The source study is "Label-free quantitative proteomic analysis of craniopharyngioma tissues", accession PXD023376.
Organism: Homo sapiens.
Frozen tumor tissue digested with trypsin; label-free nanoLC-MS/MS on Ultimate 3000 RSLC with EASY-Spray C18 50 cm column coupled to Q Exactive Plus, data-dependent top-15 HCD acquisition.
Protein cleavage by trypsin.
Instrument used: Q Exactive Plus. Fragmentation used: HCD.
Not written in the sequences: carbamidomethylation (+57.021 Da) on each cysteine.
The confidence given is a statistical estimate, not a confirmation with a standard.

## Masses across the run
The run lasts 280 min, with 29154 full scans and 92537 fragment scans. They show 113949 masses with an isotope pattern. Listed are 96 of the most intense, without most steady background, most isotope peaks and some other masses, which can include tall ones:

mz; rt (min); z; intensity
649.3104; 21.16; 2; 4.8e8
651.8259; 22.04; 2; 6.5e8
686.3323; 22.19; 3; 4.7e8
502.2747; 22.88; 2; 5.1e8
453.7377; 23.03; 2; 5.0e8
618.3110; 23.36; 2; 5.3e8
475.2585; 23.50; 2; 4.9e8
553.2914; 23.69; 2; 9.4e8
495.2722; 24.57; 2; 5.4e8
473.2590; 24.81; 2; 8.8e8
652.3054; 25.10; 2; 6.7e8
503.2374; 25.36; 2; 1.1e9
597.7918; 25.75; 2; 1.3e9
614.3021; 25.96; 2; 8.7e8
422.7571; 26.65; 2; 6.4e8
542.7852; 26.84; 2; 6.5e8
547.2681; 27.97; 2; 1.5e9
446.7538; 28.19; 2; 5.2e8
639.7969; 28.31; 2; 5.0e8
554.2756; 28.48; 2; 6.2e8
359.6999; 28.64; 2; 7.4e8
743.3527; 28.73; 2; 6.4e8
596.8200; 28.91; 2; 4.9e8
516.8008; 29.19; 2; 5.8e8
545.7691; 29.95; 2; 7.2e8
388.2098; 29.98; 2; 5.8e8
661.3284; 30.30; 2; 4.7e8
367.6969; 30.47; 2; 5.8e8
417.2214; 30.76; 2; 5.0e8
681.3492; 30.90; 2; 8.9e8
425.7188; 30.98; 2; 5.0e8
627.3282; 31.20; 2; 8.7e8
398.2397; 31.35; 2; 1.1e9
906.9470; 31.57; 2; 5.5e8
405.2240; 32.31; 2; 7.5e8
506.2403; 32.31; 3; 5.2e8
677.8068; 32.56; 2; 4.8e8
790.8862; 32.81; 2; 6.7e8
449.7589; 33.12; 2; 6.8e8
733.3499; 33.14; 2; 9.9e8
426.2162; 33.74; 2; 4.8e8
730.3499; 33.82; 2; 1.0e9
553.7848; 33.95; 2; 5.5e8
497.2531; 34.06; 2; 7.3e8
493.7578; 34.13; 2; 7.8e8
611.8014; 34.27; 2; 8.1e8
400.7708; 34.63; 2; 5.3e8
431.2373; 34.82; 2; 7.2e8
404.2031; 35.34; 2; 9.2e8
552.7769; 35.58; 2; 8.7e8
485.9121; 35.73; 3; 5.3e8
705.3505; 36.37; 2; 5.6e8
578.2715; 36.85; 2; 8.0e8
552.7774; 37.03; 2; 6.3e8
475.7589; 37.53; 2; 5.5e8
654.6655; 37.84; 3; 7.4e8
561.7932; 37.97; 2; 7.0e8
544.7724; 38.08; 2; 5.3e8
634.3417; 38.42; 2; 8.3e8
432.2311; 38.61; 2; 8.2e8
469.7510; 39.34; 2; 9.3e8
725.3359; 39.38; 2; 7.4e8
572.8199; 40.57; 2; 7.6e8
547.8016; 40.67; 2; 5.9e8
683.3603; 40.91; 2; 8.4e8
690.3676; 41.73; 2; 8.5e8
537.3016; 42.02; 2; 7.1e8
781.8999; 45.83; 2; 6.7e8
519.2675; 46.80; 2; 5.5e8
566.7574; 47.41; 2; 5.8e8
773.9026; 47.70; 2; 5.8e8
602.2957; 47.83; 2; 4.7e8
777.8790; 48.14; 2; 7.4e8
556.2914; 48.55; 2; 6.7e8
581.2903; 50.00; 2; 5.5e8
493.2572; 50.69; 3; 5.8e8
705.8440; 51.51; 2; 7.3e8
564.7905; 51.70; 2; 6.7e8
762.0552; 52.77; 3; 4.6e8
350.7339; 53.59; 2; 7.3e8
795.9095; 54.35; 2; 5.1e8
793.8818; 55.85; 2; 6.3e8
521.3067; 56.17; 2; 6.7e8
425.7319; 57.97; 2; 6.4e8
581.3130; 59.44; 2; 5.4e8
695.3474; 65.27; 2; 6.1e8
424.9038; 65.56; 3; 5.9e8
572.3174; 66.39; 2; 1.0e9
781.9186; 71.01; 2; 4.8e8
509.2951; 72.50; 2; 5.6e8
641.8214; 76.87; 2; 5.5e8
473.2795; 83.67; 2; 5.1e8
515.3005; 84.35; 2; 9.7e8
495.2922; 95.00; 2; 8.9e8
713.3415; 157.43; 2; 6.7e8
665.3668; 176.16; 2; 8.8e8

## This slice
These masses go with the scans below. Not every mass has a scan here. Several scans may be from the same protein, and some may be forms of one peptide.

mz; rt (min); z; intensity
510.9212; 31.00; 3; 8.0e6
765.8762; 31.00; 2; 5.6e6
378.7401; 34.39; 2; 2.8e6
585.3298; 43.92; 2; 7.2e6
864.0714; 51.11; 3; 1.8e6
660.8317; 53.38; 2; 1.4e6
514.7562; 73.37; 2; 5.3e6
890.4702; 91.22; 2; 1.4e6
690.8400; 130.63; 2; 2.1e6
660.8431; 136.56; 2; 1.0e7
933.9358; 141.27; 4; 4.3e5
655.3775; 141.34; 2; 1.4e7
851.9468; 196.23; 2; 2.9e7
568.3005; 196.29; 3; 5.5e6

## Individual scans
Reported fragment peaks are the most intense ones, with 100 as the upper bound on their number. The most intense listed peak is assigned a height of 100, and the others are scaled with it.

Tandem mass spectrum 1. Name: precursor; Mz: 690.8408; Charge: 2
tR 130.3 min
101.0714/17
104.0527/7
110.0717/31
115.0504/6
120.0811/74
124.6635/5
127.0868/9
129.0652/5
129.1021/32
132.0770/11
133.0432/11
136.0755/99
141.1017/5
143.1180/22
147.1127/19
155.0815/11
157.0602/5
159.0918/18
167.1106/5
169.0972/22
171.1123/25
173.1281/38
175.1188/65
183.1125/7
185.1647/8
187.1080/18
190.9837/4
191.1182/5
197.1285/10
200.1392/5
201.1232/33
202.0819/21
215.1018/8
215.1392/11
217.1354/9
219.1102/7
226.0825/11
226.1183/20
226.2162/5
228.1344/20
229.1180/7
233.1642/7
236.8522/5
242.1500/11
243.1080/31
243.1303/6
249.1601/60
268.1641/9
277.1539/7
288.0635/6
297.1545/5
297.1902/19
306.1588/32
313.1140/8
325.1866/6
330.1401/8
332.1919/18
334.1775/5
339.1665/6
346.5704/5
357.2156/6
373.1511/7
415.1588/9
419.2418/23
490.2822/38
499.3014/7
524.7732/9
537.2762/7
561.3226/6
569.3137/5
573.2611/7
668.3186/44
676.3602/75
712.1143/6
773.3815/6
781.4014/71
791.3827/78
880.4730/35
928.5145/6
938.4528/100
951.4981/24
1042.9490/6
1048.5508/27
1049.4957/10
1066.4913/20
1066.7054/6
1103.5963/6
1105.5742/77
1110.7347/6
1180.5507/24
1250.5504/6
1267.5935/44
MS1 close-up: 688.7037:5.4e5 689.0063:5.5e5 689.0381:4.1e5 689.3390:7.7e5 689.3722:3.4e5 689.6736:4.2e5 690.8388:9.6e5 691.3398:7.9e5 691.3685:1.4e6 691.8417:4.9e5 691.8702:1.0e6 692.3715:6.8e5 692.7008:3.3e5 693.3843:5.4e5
Fragment matches: 101.07 immonium Q; 104.05 immonium M; 120.08 immonium F; 159.09 immonium W; 173.13 a2; 175.12 y1; 183.11 b2-H2O; 201.12 b2; 297.15 b3-H2O; 306.16 y2; 330.14 int. SNQ; 373.15 int. DWA; 419.24 y3; 490.28 y4; 573.26 b5-NH3; 676.36 y5; 773.38 y6-H2O; 791.38 y6; 938.45 y7; 1049.50 y8-NH3; 1180.55 y9; 1250.55 y10-NH3; 1267.59 y10
Candidates:
1. ISNQFDWALMR, 0.99
From: Leucine-rich PPR motif-containing protein, mitochondrial (LRPPRC, P42704)
Apparently also in the isolation window: YLGPAVLMQAYR (2+, m/z 691.37): 277.15 b2; 334.18 b3; 537.28 y4; 668.32 y5; 781.40 y6; 880.47 y7; 1105.57 y10

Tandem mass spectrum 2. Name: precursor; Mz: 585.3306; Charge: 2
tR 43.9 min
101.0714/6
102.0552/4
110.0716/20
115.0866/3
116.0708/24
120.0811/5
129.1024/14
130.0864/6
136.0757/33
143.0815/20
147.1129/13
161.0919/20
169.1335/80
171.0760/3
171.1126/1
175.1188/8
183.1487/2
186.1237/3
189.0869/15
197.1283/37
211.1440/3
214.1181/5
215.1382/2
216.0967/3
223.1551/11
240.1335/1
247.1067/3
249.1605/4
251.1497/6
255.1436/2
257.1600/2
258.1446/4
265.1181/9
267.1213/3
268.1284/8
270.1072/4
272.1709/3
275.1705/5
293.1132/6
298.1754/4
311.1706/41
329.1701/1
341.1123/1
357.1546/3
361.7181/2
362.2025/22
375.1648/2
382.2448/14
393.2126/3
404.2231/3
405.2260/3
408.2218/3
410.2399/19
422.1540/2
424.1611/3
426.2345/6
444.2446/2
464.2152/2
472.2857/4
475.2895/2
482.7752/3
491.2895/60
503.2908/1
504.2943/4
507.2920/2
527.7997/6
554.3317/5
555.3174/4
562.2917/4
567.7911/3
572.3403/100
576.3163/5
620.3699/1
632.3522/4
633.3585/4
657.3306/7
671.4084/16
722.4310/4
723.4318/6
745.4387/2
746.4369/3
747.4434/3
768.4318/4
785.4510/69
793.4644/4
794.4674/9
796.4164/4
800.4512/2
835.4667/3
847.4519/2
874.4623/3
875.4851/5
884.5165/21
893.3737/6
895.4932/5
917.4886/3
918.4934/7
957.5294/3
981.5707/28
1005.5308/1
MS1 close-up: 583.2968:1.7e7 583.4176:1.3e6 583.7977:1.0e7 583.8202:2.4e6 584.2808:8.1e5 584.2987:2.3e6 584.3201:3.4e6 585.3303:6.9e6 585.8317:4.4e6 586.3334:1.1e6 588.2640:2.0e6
Fragment matches: 101.07 immonium Q; 129.10 y1-H2O; 130.09 y1-NH3; 147.11 y1; 161.09 a2; 169.13 int. PV-CO; 171.08 b2-H2O; 183.15 int. PI-CO; 186.12 int. VN-CO; 189.09 b2; 197.13 int. PV; 211.14 int. PI; 214.12 int. VN; 216.10 int. SQ; 257.16 y2-H2O; 258.14 a3; 268.13 b3-H2O; 275.17 y2; 298.18 int. TPV; 311.17 int. PVN; 362.20 y3; 410.24 int. PVNV; 426.23 int. PISQ; 475.29 y4; 482.78 y9-NH3²⁺; 491.29 y9²⁺; 507.29 int. PVNVP; 554.33 y5-H2O; 555.32 y5-NH3; 572.34 y5; 671.41 y6; 768.43 y7-NH3; 785.45 y7; 884.52 y8; 895.49 b9; 981.57 y9; 1005.53 b10-H2O
Candidates:
1. STPVNVPISQK, 0.99
From: Programmed cell death 6-interacting protein (PDCD6IP, Q8WUM4)

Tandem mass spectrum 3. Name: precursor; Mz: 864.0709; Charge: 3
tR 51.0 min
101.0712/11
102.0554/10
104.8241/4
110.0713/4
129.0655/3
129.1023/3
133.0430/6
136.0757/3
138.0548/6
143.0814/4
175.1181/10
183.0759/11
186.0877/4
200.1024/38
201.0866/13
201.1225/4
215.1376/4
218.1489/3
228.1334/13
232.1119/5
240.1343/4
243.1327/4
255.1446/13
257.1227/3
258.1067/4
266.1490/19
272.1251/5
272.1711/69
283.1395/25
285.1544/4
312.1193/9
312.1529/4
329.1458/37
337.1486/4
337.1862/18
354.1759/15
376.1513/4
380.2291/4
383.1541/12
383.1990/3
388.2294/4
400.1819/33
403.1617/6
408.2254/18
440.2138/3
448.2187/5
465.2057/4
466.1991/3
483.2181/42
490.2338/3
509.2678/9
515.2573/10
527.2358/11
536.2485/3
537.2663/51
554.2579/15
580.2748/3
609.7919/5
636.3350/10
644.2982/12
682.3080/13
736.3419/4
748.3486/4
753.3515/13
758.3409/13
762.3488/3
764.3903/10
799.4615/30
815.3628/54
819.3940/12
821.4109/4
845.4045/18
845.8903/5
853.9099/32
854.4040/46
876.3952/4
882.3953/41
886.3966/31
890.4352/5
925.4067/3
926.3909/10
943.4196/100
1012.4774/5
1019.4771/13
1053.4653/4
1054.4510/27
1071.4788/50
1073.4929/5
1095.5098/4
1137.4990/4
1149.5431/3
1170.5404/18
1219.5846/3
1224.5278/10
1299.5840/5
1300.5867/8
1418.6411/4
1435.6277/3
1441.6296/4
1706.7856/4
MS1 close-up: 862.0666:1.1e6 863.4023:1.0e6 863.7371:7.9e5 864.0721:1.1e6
Fragment matches: none made
Candidates: none found

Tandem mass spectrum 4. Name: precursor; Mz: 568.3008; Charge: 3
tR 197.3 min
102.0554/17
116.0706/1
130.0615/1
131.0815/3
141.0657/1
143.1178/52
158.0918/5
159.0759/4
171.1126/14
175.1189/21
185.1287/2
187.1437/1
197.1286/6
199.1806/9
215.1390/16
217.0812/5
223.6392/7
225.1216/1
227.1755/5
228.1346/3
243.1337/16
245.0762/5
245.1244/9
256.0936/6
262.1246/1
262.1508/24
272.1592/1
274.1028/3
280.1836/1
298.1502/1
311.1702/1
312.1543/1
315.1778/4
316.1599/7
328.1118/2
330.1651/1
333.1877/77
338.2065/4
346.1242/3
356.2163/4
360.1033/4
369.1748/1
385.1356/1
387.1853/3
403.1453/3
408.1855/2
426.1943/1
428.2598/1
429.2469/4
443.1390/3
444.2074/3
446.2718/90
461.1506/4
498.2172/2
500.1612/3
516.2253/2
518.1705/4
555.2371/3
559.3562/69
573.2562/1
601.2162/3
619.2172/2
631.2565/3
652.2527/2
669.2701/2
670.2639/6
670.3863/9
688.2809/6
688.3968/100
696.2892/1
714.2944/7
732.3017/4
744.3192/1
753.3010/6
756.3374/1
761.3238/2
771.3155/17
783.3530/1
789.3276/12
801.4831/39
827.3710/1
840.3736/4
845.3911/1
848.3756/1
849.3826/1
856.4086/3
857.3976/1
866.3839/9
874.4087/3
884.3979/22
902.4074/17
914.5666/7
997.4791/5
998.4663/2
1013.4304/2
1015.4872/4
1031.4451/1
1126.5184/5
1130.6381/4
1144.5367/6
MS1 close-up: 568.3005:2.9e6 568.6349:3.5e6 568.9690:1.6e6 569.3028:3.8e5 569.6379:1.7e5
Fragment matches: 102.06 immonium E; 131.08 int. GT-CO; 141.07 int. GT-H2O; 143.12 a2; 158.09 y1-NH3; 159.08 int. GT; 171.11 b2; 175.12 y1; 185.13 int. LA; 187.14 int. TL-CO; 197.13 int. TL-H2O; 199.18 int. LI-CO; 215.14 int. TL; 217.08 int. TD; 223.64 y4²⁺; 225.12 int. IE-H2O; 227.18 int. LI; 228.13 b3; 243.13 int. IE; 245.08 int. DE; 245.12 y2-NH3; 256.09 int. GTD-H2O; 262.15 y2; 272.16 int. LGT; 274.10 int. GTD; 280.18 y5²⁺; 311.17 b4-H2O; 312.15 int. DTL-H2O; 315.18 y3-H2O; 316.16 y3-NH3; 328.11 int. TDE-H2O; 330.17 int. DTL; 333.19 y3; 338.21 int. LIE-H2O; 346.12 int. TDE; 356.22 int. LIE; 360.10 int. DED; 387.19 int. LGTD; 403.15 int. GTDE; 426.19 b5-H2O; 428.26 y4-H2O; 429.25 y4-NH3; 444.21 b5; 446.27 y4; 461.15 int. TDED; 555.24 b6-H2O; 559.36 y5; 573.26 b6; 670.26 b7-H2O; 670.39 y6-H2O; 688.28 b7; 688.40 y6; 771.32 b8-H2O; 789.33 b8; 801.48 y7; 874.41 a9; 884.40 b9-H2O; 902.41 b9; 914.57 y8; 997.48 b10-H2O; 1015.49 b10; 1126.52 b11-H2O; 1130.64 y10; 1144.54 b11
Candidates:
1. GLGTDEDTLIEILASR, 0.99
From: Annexin A1 (ANXA1, P04083)

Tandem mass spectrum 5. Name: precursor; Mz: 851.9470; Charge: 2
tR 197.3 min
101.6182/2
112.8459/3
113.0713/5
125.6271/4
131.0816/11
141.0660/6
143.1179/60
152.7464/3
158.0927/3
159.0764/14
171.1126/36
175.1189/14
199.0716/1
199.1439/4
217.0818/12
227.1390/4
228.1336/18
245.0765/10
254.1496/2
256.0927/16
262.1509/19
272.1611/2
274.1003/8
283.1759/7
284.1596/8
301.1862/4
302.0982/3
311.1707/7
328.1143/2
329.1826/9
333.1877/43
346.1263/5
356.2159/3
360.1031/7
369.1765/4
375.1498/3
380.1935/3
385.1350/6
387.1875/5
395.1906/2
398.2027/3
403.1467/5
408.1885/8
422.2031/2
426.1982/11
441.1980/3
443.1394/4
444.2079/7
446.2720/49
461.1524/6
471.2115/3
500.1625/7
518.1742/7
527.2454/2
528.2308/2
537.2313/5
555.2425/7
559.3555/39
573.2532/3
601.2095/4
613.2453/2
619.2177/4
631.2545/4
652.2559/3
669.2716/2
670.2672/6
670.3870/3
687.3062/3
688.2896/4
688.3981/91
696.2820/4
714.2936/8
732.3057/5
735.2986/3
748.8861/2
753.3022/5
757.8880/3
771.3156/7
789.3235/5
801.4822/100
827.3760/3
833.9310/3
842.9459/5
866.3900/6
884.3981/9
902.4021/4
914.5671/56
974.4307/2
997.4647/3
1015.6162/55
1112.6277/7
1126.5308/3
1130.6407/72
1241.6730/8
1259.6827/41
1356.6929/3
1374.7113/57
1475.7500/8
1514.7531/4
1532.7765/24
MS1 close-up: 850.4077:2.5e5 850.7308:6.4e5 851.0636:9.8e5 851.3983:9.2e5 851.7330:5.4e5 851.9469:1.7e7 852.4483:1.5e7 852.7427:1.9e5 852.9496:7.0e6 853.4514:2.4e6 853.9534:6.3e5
Same neutral mass as scan 4, in a different charge state and at about the same time. The peaks in common include that scan's y2, y3, y4, y5, y6, y7, y8 and y10.
Fragment matches: 131.08 int. GT-CO; 141.07 int. GT-H2O; 143.12 a2; 158.09 y1-NH3; 159.08 int. GT; 171.11 b2; 175.12 y1; 199.07 int. TD-H2O; 217.08 int. TD; 228.13 b3; 245.08 int. DE; 254.15 int. LGT-H2O; 262.15 y2; 272.16 int. LGT; 301.19 a4; 311.17 b4-H2O; 328.11 int. TDE-H2O; 329.18 b4; 333.19 y3; 346.13 int. TDE; 356.22 int. LIE; 360.10 int. DED; 387.19 int. LGTD; 403.15 int. GTDE; 426.20 b5-H2O; 444.21 b5; 446.27 y4; 461.15 int. TDED; 555.24 b6-H2O; 559.36 y5; 573.25 b6; 670.27 b7-H2O; 670.39 y6-H2O; 688.40 y6; 757.89 y14-H2O²⁺; 771.32 b8-H2O; 789.32 b8; 801.48 y7; 842.95 precursor-H2O²⁺; 884.40 b9-H2O; 902.40 b9; 914.57 y8; 1015.62 y9; 1112.63 y10-H2O; 1126.53 b11-H2O; 1130.64 y10; 1241.67 y11-H2O; 1259.68 y11; 1356.69 y12-H2O; 1374.71 y12; 1475.75 y13; 1532.78 y14
Candidates:
1. GLGTDEDTLIEILASR, 0.99
From: Annexin A1 (ANXA1, P04083)

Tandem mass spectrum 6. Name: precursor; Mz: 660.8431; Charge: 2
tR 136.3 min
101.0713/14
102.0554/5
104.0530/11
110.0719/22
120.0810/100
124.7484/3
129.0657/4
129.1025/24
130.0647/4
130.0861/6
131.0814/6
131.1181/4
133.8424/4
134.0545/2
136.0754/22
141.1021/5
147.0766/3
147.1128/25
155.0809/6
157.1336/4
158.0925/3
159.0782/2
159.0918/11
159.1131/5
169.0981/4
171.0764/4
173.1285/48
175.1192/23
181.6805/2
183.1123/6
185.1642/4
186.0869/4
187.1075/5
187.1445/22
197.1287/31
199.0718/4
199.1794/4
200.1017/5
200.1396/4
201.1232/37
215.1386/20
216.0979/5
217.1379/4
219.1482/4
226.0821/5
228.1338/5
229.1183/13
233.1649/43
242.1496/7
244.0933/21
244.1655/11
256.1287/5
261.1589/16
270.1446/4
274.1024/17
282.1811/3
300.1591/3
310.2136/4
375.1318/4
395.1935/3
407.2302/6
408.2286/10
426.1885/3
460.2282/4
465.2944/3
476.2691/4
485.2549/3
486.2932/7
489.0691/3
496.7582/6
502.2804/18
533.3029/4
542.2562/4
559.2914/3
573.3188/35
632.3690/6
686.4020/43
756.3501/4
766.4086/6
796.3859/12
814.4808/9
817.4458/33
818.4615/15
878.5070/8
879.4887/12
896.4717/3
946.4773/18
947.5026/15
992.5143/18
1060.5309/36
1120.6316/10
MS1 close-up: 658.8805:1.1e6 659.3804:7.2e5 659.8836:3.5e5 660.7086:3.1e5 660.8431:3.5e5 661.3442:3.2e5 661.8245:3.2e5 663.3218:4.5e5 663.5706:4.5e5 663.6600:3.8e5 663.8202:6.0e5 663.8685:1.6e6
Fragment matches: 102.06 immonium E; 104.05 immonium M; 120.08 immonium F; 158.09 y1-NH3; 175.12 y1; 233.16 a2; 261.16 b2; 282.18 int. IAP; 375.13 int. NEM; 485.25 y4-NH3; 502.28 y4; 573.32 y5; 686.40 y6; 817.45 y7; 946.48 y8; 1060.53 y9
Candidates:
1. FLNEMIAPVMR, 0.99
From: Prenylcysteine oxidase 1 (PCYOX1, Q9UHG3)

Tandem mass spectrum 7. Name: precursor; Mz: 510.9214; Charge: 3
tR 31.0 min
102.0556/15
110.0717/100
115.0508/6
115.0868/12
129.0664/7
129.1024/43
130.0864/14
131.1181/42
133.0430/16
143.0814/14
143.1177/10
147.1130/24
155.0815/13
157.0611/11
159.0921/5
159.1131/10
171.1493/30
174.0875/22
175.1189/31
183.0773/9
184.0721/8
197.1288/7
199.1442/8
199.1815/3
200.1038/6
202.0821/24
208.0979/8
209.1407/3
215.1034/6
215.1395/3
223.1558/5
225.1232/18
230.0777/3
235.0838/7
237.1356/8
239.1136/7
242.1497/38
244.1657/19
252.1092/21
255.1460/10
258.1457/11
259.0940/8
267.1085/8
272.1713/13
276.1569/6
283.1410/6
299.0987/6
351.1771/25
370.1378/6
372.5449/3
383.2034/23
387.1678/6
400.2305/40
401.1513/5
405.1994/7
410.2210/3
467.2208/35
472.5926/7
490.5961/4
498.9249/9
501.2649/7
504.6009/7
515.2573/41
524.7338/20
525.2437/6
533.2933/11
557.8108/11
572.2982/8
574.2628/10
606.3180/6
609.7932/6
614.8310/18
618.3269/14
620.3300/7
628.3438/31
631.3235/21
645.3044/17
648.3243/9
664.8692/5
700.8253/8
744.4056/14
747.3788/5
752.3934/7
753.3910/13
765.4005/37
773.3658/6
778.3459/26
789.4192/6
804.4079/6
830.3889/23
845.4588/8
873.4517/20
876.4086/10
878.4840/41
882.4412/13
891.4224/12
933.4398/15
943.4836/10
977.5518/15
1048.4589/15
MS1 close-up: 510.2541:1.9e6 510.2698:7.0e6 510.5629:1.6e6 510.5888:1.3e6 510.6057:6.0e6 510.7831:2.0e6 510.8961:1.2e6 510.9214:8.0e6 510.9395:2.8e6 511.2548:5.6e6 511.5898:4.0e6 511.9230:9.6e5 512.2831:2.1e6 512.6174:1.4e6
Fragment matches: 102.06 immonium E; 225.12 b2-NH3; 242.15 b2; 258.15 y4-H2O²⁺; 259.09 y2-H2O; 405.20 y3; 467.22 y8²⁺; 524.73 y9²⁺; 533.29 y4; 574.26 y10²⁺; 609.79 y11²⁺; 645.30 y12²⁺; 648.32 y5; 700.83 y13-NH3²⁺; 752.39 b8; 876.41 y7; 933.44 y8; 1048.46 y9
Candidates:
1. LQAAVDGPMDKKEE, 0.99
From: B-cell receptor-associated protein 31 (BCAP31, P51572)

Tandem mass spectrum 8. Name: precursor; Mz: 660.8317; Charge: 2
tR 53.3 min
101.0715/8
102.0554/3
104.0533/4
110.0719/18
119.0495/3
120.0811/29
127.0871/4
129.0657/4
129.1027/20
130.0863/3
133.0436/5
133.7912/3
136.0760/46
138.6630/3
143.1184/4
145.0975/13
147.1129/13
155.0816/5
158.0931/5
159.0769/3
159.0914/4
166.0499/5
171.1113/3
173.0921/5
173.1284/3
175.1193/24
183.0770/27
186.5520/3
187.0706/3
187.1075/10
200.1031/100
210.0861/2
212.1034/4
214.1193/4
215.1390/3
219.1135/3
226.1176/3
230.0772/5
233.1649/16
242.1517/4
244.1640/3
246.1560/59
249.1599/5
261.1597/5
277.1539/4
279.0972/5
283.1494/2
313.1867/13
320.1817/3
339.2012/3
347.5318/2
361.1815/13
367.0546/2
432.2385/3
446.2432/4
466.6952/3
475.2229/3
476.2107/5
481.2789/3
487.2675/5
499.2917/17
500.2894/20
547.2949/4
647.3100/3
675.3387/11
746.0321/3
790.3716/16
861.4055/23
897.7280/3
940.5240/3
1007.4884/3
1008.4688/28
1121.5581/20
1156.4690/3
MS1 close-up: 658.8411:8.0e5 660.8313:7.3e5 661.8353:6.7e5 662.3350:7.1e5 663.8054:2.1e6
Fragment matches: 101.07 immonium Q; 120.08 immonium F; 158.09 y1-NH3; 159.08 int. N(deam)A-CO; 175.12 y1; 183.08 b2-NH3; 187.07 int. N(deam)A; 200.10 b2; 219.11 int. FA; 233.16 int. IF-CO; 242.15 int. QI; 246.16 y2; 261.16 int. IF; 313.19 b3; 361.18 y3; 446.24 int. IFAN; 476.21 y4; 790.37 y7; 861.41 y8; 1008.47 y9; 1121.56 y10
Candidates:
1. AQIFANTVDN(deam)AR, 0.98
From: Keratin, type I cytoskeletal 18 (KRT18, P05783) (or a close relative)

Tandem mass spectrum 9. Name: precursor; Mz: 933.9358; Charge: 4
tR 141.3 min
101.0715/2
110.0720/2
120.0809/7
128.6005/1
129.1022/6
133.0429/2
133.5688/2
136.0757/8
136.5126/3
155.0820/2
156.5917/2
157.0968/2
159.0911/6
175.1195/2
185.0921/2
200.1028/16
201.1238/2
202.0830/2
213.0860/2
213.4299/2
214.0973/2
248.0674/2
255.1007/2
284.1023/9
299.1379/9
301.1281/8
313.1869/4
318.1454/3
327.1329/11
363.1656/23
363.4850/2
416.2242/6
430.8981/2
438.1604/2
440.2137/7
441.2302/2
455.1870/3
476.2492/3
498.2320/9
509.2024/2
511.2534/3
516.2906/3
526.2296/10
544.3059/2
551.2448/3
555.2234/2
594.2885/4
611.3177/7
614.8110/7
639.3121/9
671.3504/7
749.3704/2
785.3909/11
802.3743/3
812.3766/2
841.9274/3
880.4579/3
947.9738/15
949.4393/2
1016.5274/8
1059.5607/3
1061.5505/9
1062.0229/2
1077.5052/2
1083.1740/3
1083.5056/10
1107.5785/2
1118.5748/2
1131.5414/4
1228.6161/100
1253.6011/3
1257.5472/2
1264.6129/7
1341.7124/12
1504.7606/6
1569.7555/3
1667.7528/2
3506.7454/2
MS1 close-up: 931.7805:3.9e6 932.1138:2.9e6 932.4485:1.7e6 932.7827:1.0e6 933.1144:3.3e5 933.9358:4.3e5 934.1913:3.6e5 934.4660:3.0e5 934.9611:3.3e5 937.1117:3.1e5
Fragment matches: 110.07 immonium H; 129.10 y1-H2O; 133.04 immonium C(cam); 136.08 immonium Y; 159.09 immonium W; 284.10 b2-NH3; 301.13 b2; 785.39 y13²⁺; 841.93 y14²⁺; 947.97 y16²⁺; 1062.02 y18²⁺; 1083.51 y28³⁺; 1118.57 y19²⁺; 1264.61 y10; 1569.76 y13
Candidates:
1. WNPSPPACEPNSCIN(deam)LPDIPHASWETYPRPTK, 0.80
From: C4b-binding protein alpha chain (C4BPA, P04003), if the peptide is right

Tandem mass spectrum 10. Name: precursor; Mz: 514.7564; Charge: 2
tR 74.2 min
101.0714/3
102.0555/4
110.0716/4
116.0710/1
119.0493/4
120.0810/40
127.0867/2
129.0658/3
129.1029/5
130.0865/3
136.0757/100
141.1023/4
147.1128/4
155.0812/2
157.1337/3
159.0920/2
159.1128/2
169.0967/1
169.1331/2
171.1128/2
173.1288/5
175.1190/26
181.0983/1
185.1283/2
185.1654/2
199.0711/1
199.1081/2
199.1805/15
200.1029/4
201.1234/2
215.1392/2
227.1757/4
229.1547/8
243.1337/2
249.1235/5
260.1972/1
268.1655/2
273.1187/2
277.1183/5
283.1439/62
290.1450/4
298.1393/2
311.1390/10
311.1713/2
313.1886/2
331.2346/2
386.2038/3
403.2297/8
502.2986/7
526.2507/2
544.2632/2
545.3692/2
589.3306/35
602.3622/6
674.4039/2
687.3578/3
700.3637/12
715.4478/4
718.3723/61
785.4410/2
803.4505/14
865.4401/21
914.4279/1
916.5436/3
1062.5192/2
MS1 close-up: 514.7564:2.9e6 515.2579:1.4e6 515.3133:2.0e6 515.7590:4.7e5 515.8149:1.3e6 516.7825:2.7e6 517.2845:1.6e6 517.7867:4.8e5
Fragment matches: 102.06 immonium E; 120.08 immonium F; 136.08 immonium Y; 175.12 y1; 249.12 int. FE-CO; 273.12 y2-NH3; 277.12 int. FE; 283.14 a2; 290.15 y2; 311.14 b2; 386.20 y3-NH3; 403.23 y3; 502.30 y4; 589.33 y5; 700.36 y6-H2O; 718.37 y6; 865.44 y7
Candidates:
1. YFESVLDR, 0.99
From: Dermatopontin (DPT, Q07507)
Apparently also in the isolation window: IIEETLALK (2+, m/z 515.31): 147.11 y1; 227.18 b2; 260.20 y2; 331.23 y3; 545.37 y5; 674.40 y6; 803.45 y7

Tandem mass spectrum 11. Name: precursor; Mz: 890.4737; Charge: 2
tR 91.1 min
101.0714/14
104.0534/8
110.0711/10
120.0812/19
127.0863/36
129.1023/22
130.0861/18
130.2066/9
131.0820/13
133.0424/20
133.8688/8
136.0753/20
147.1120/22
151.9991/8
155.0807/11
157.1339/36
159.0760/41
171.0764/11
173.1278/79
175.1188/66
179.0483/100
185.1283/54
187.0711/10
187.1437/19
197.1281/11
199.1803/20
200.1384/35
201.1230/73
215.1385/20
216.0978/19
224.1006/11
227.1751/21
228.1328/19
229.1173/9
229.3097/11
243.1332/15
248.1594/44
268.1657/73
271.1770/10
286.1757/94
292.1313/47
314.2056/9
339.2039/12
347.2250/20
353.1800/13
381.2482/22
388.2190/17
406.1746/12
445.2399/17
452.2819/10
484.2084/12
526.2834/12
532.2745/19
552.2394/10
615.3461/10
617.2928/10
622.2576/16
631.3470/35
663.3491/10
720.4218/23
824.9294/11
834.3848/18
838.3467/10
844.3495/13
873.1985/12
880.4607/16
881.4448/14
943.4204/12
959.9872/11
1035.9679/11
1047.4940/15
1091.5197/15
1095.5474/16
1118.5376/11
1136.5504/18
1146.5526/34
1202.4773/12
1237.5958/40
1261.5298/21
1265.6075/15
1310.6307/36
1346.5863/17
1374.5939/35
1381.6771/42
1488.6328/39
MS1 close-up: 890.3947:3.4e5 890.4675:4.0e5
Fragment matches: 101.07 immonium Q; 129.10 y1-H2O; 130.09 y1-NH3; 133.04 immonium C(cam); 136.08 immonium Y; 147.11 y1; 157.13 a2; 185.13 b2; 248.16 y2; 268.17 b3-H2O; 286.18 b3; 347.23 y3; 381.25 b4-H2O; 452.28 b5-H2O; 720.42 y6; 880.46 y7; 1095.55 y9; 1310.63 y11; 1381.68 y12
Candidates:
1. AITIASQTNCPLYVTK, 0.99
From: Dihydropyrimidinase-related protein 3 (DPYSL3, Q14195)

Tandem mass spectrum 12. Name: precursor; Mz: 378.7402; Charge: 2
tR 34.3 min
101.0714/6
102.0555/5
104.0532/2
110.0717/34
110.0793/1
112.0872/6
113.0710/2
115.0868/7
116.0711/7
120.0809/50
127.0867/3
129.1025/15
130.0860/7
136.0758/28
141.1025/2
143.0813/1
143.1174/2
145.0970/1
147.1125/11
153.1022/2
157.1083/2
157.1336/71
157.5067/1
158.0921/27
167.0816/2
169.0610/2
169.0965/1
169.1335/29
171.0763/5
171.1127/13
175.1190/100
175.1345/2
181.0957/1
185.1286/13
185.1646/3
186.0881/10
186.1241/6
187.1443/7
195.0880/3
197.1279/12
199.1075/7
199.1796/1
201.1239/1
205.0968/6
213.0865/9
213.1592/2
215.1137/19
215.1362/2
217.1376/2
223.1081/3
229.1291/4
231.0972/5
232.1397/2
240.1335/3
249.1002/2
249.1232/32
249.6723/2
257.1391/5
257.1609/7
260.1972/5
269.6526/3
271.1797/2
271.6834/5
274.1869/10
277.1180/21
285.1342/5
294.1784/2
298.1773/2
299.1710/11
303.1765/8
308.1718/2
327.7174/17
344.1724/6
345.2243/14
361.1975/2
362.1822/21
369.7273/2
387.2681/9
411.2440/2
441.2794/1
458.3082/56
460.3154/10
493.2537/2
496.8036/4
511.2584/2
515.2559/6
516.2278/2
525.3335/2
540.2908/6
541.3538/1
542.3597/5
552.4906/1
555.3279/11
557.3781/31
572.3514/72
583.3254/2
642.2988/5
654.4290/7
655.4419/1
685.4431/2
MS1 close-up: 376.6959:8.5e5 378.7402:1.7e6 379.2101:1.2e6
Fragment matches: 112.09 immonium R-NH3; 143.12 int. LG-CO; 157.11 y1-H2O; 157.13 a2; 158.09 y1-NH3; 171.11 int. LG; 175.12 y1; 185.13 b2; 215.11 y2-NH3; 232.14 y2; 299.17 b4; 345.22 y3; 441.28 y4-NH3; 458.31 y4; 525.33 b6; 555.33 y6-NH3; 572.35 y6
Candidates:
1. ALGGLLGR, 0.98
From: Cytoplasmic dynein 2 heavy chain 1 (DYNC2H1, Q8NCM8)

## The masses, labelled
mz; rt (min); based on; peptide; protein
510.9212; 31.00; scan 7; LQAAVDGPMDKKEE; BCAP31
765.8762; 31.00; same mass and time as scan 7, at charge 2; LQAAVDGPMDKKEE; BCAP31
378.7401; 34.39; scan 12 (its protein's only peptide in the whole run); ALGGLLGR; DYNC2H1 (rests on one peptide)
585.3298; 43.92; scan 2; STPVNVPISQK; PDCD6IP
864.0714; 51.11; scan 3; unlabelled; -
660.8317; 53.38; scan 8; AQIFANTVDN(deam)AR; KRT18 (or a close relative)
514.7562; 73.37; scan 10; YFESVLDR; DPT
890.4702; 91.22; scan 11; AITIASQTNCPLYVTK; DPYSL3
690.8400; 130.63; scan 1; ISNQFDWALMR; LRPPRC
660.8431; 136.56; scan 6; FLNEMIAPVMR; PCYOX1
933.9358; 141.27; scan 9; WNPSPPACEPNSCIN(deam)LPDIPHASWETYPRPTK (uncertain); C4BPA, if the peptide is right
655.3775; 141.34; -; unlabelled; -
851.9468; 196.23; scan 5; GLGTDEDTLIEILASR; ANXA1
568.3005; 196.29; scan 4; GLGTDEDTLIEILASR; ANXA1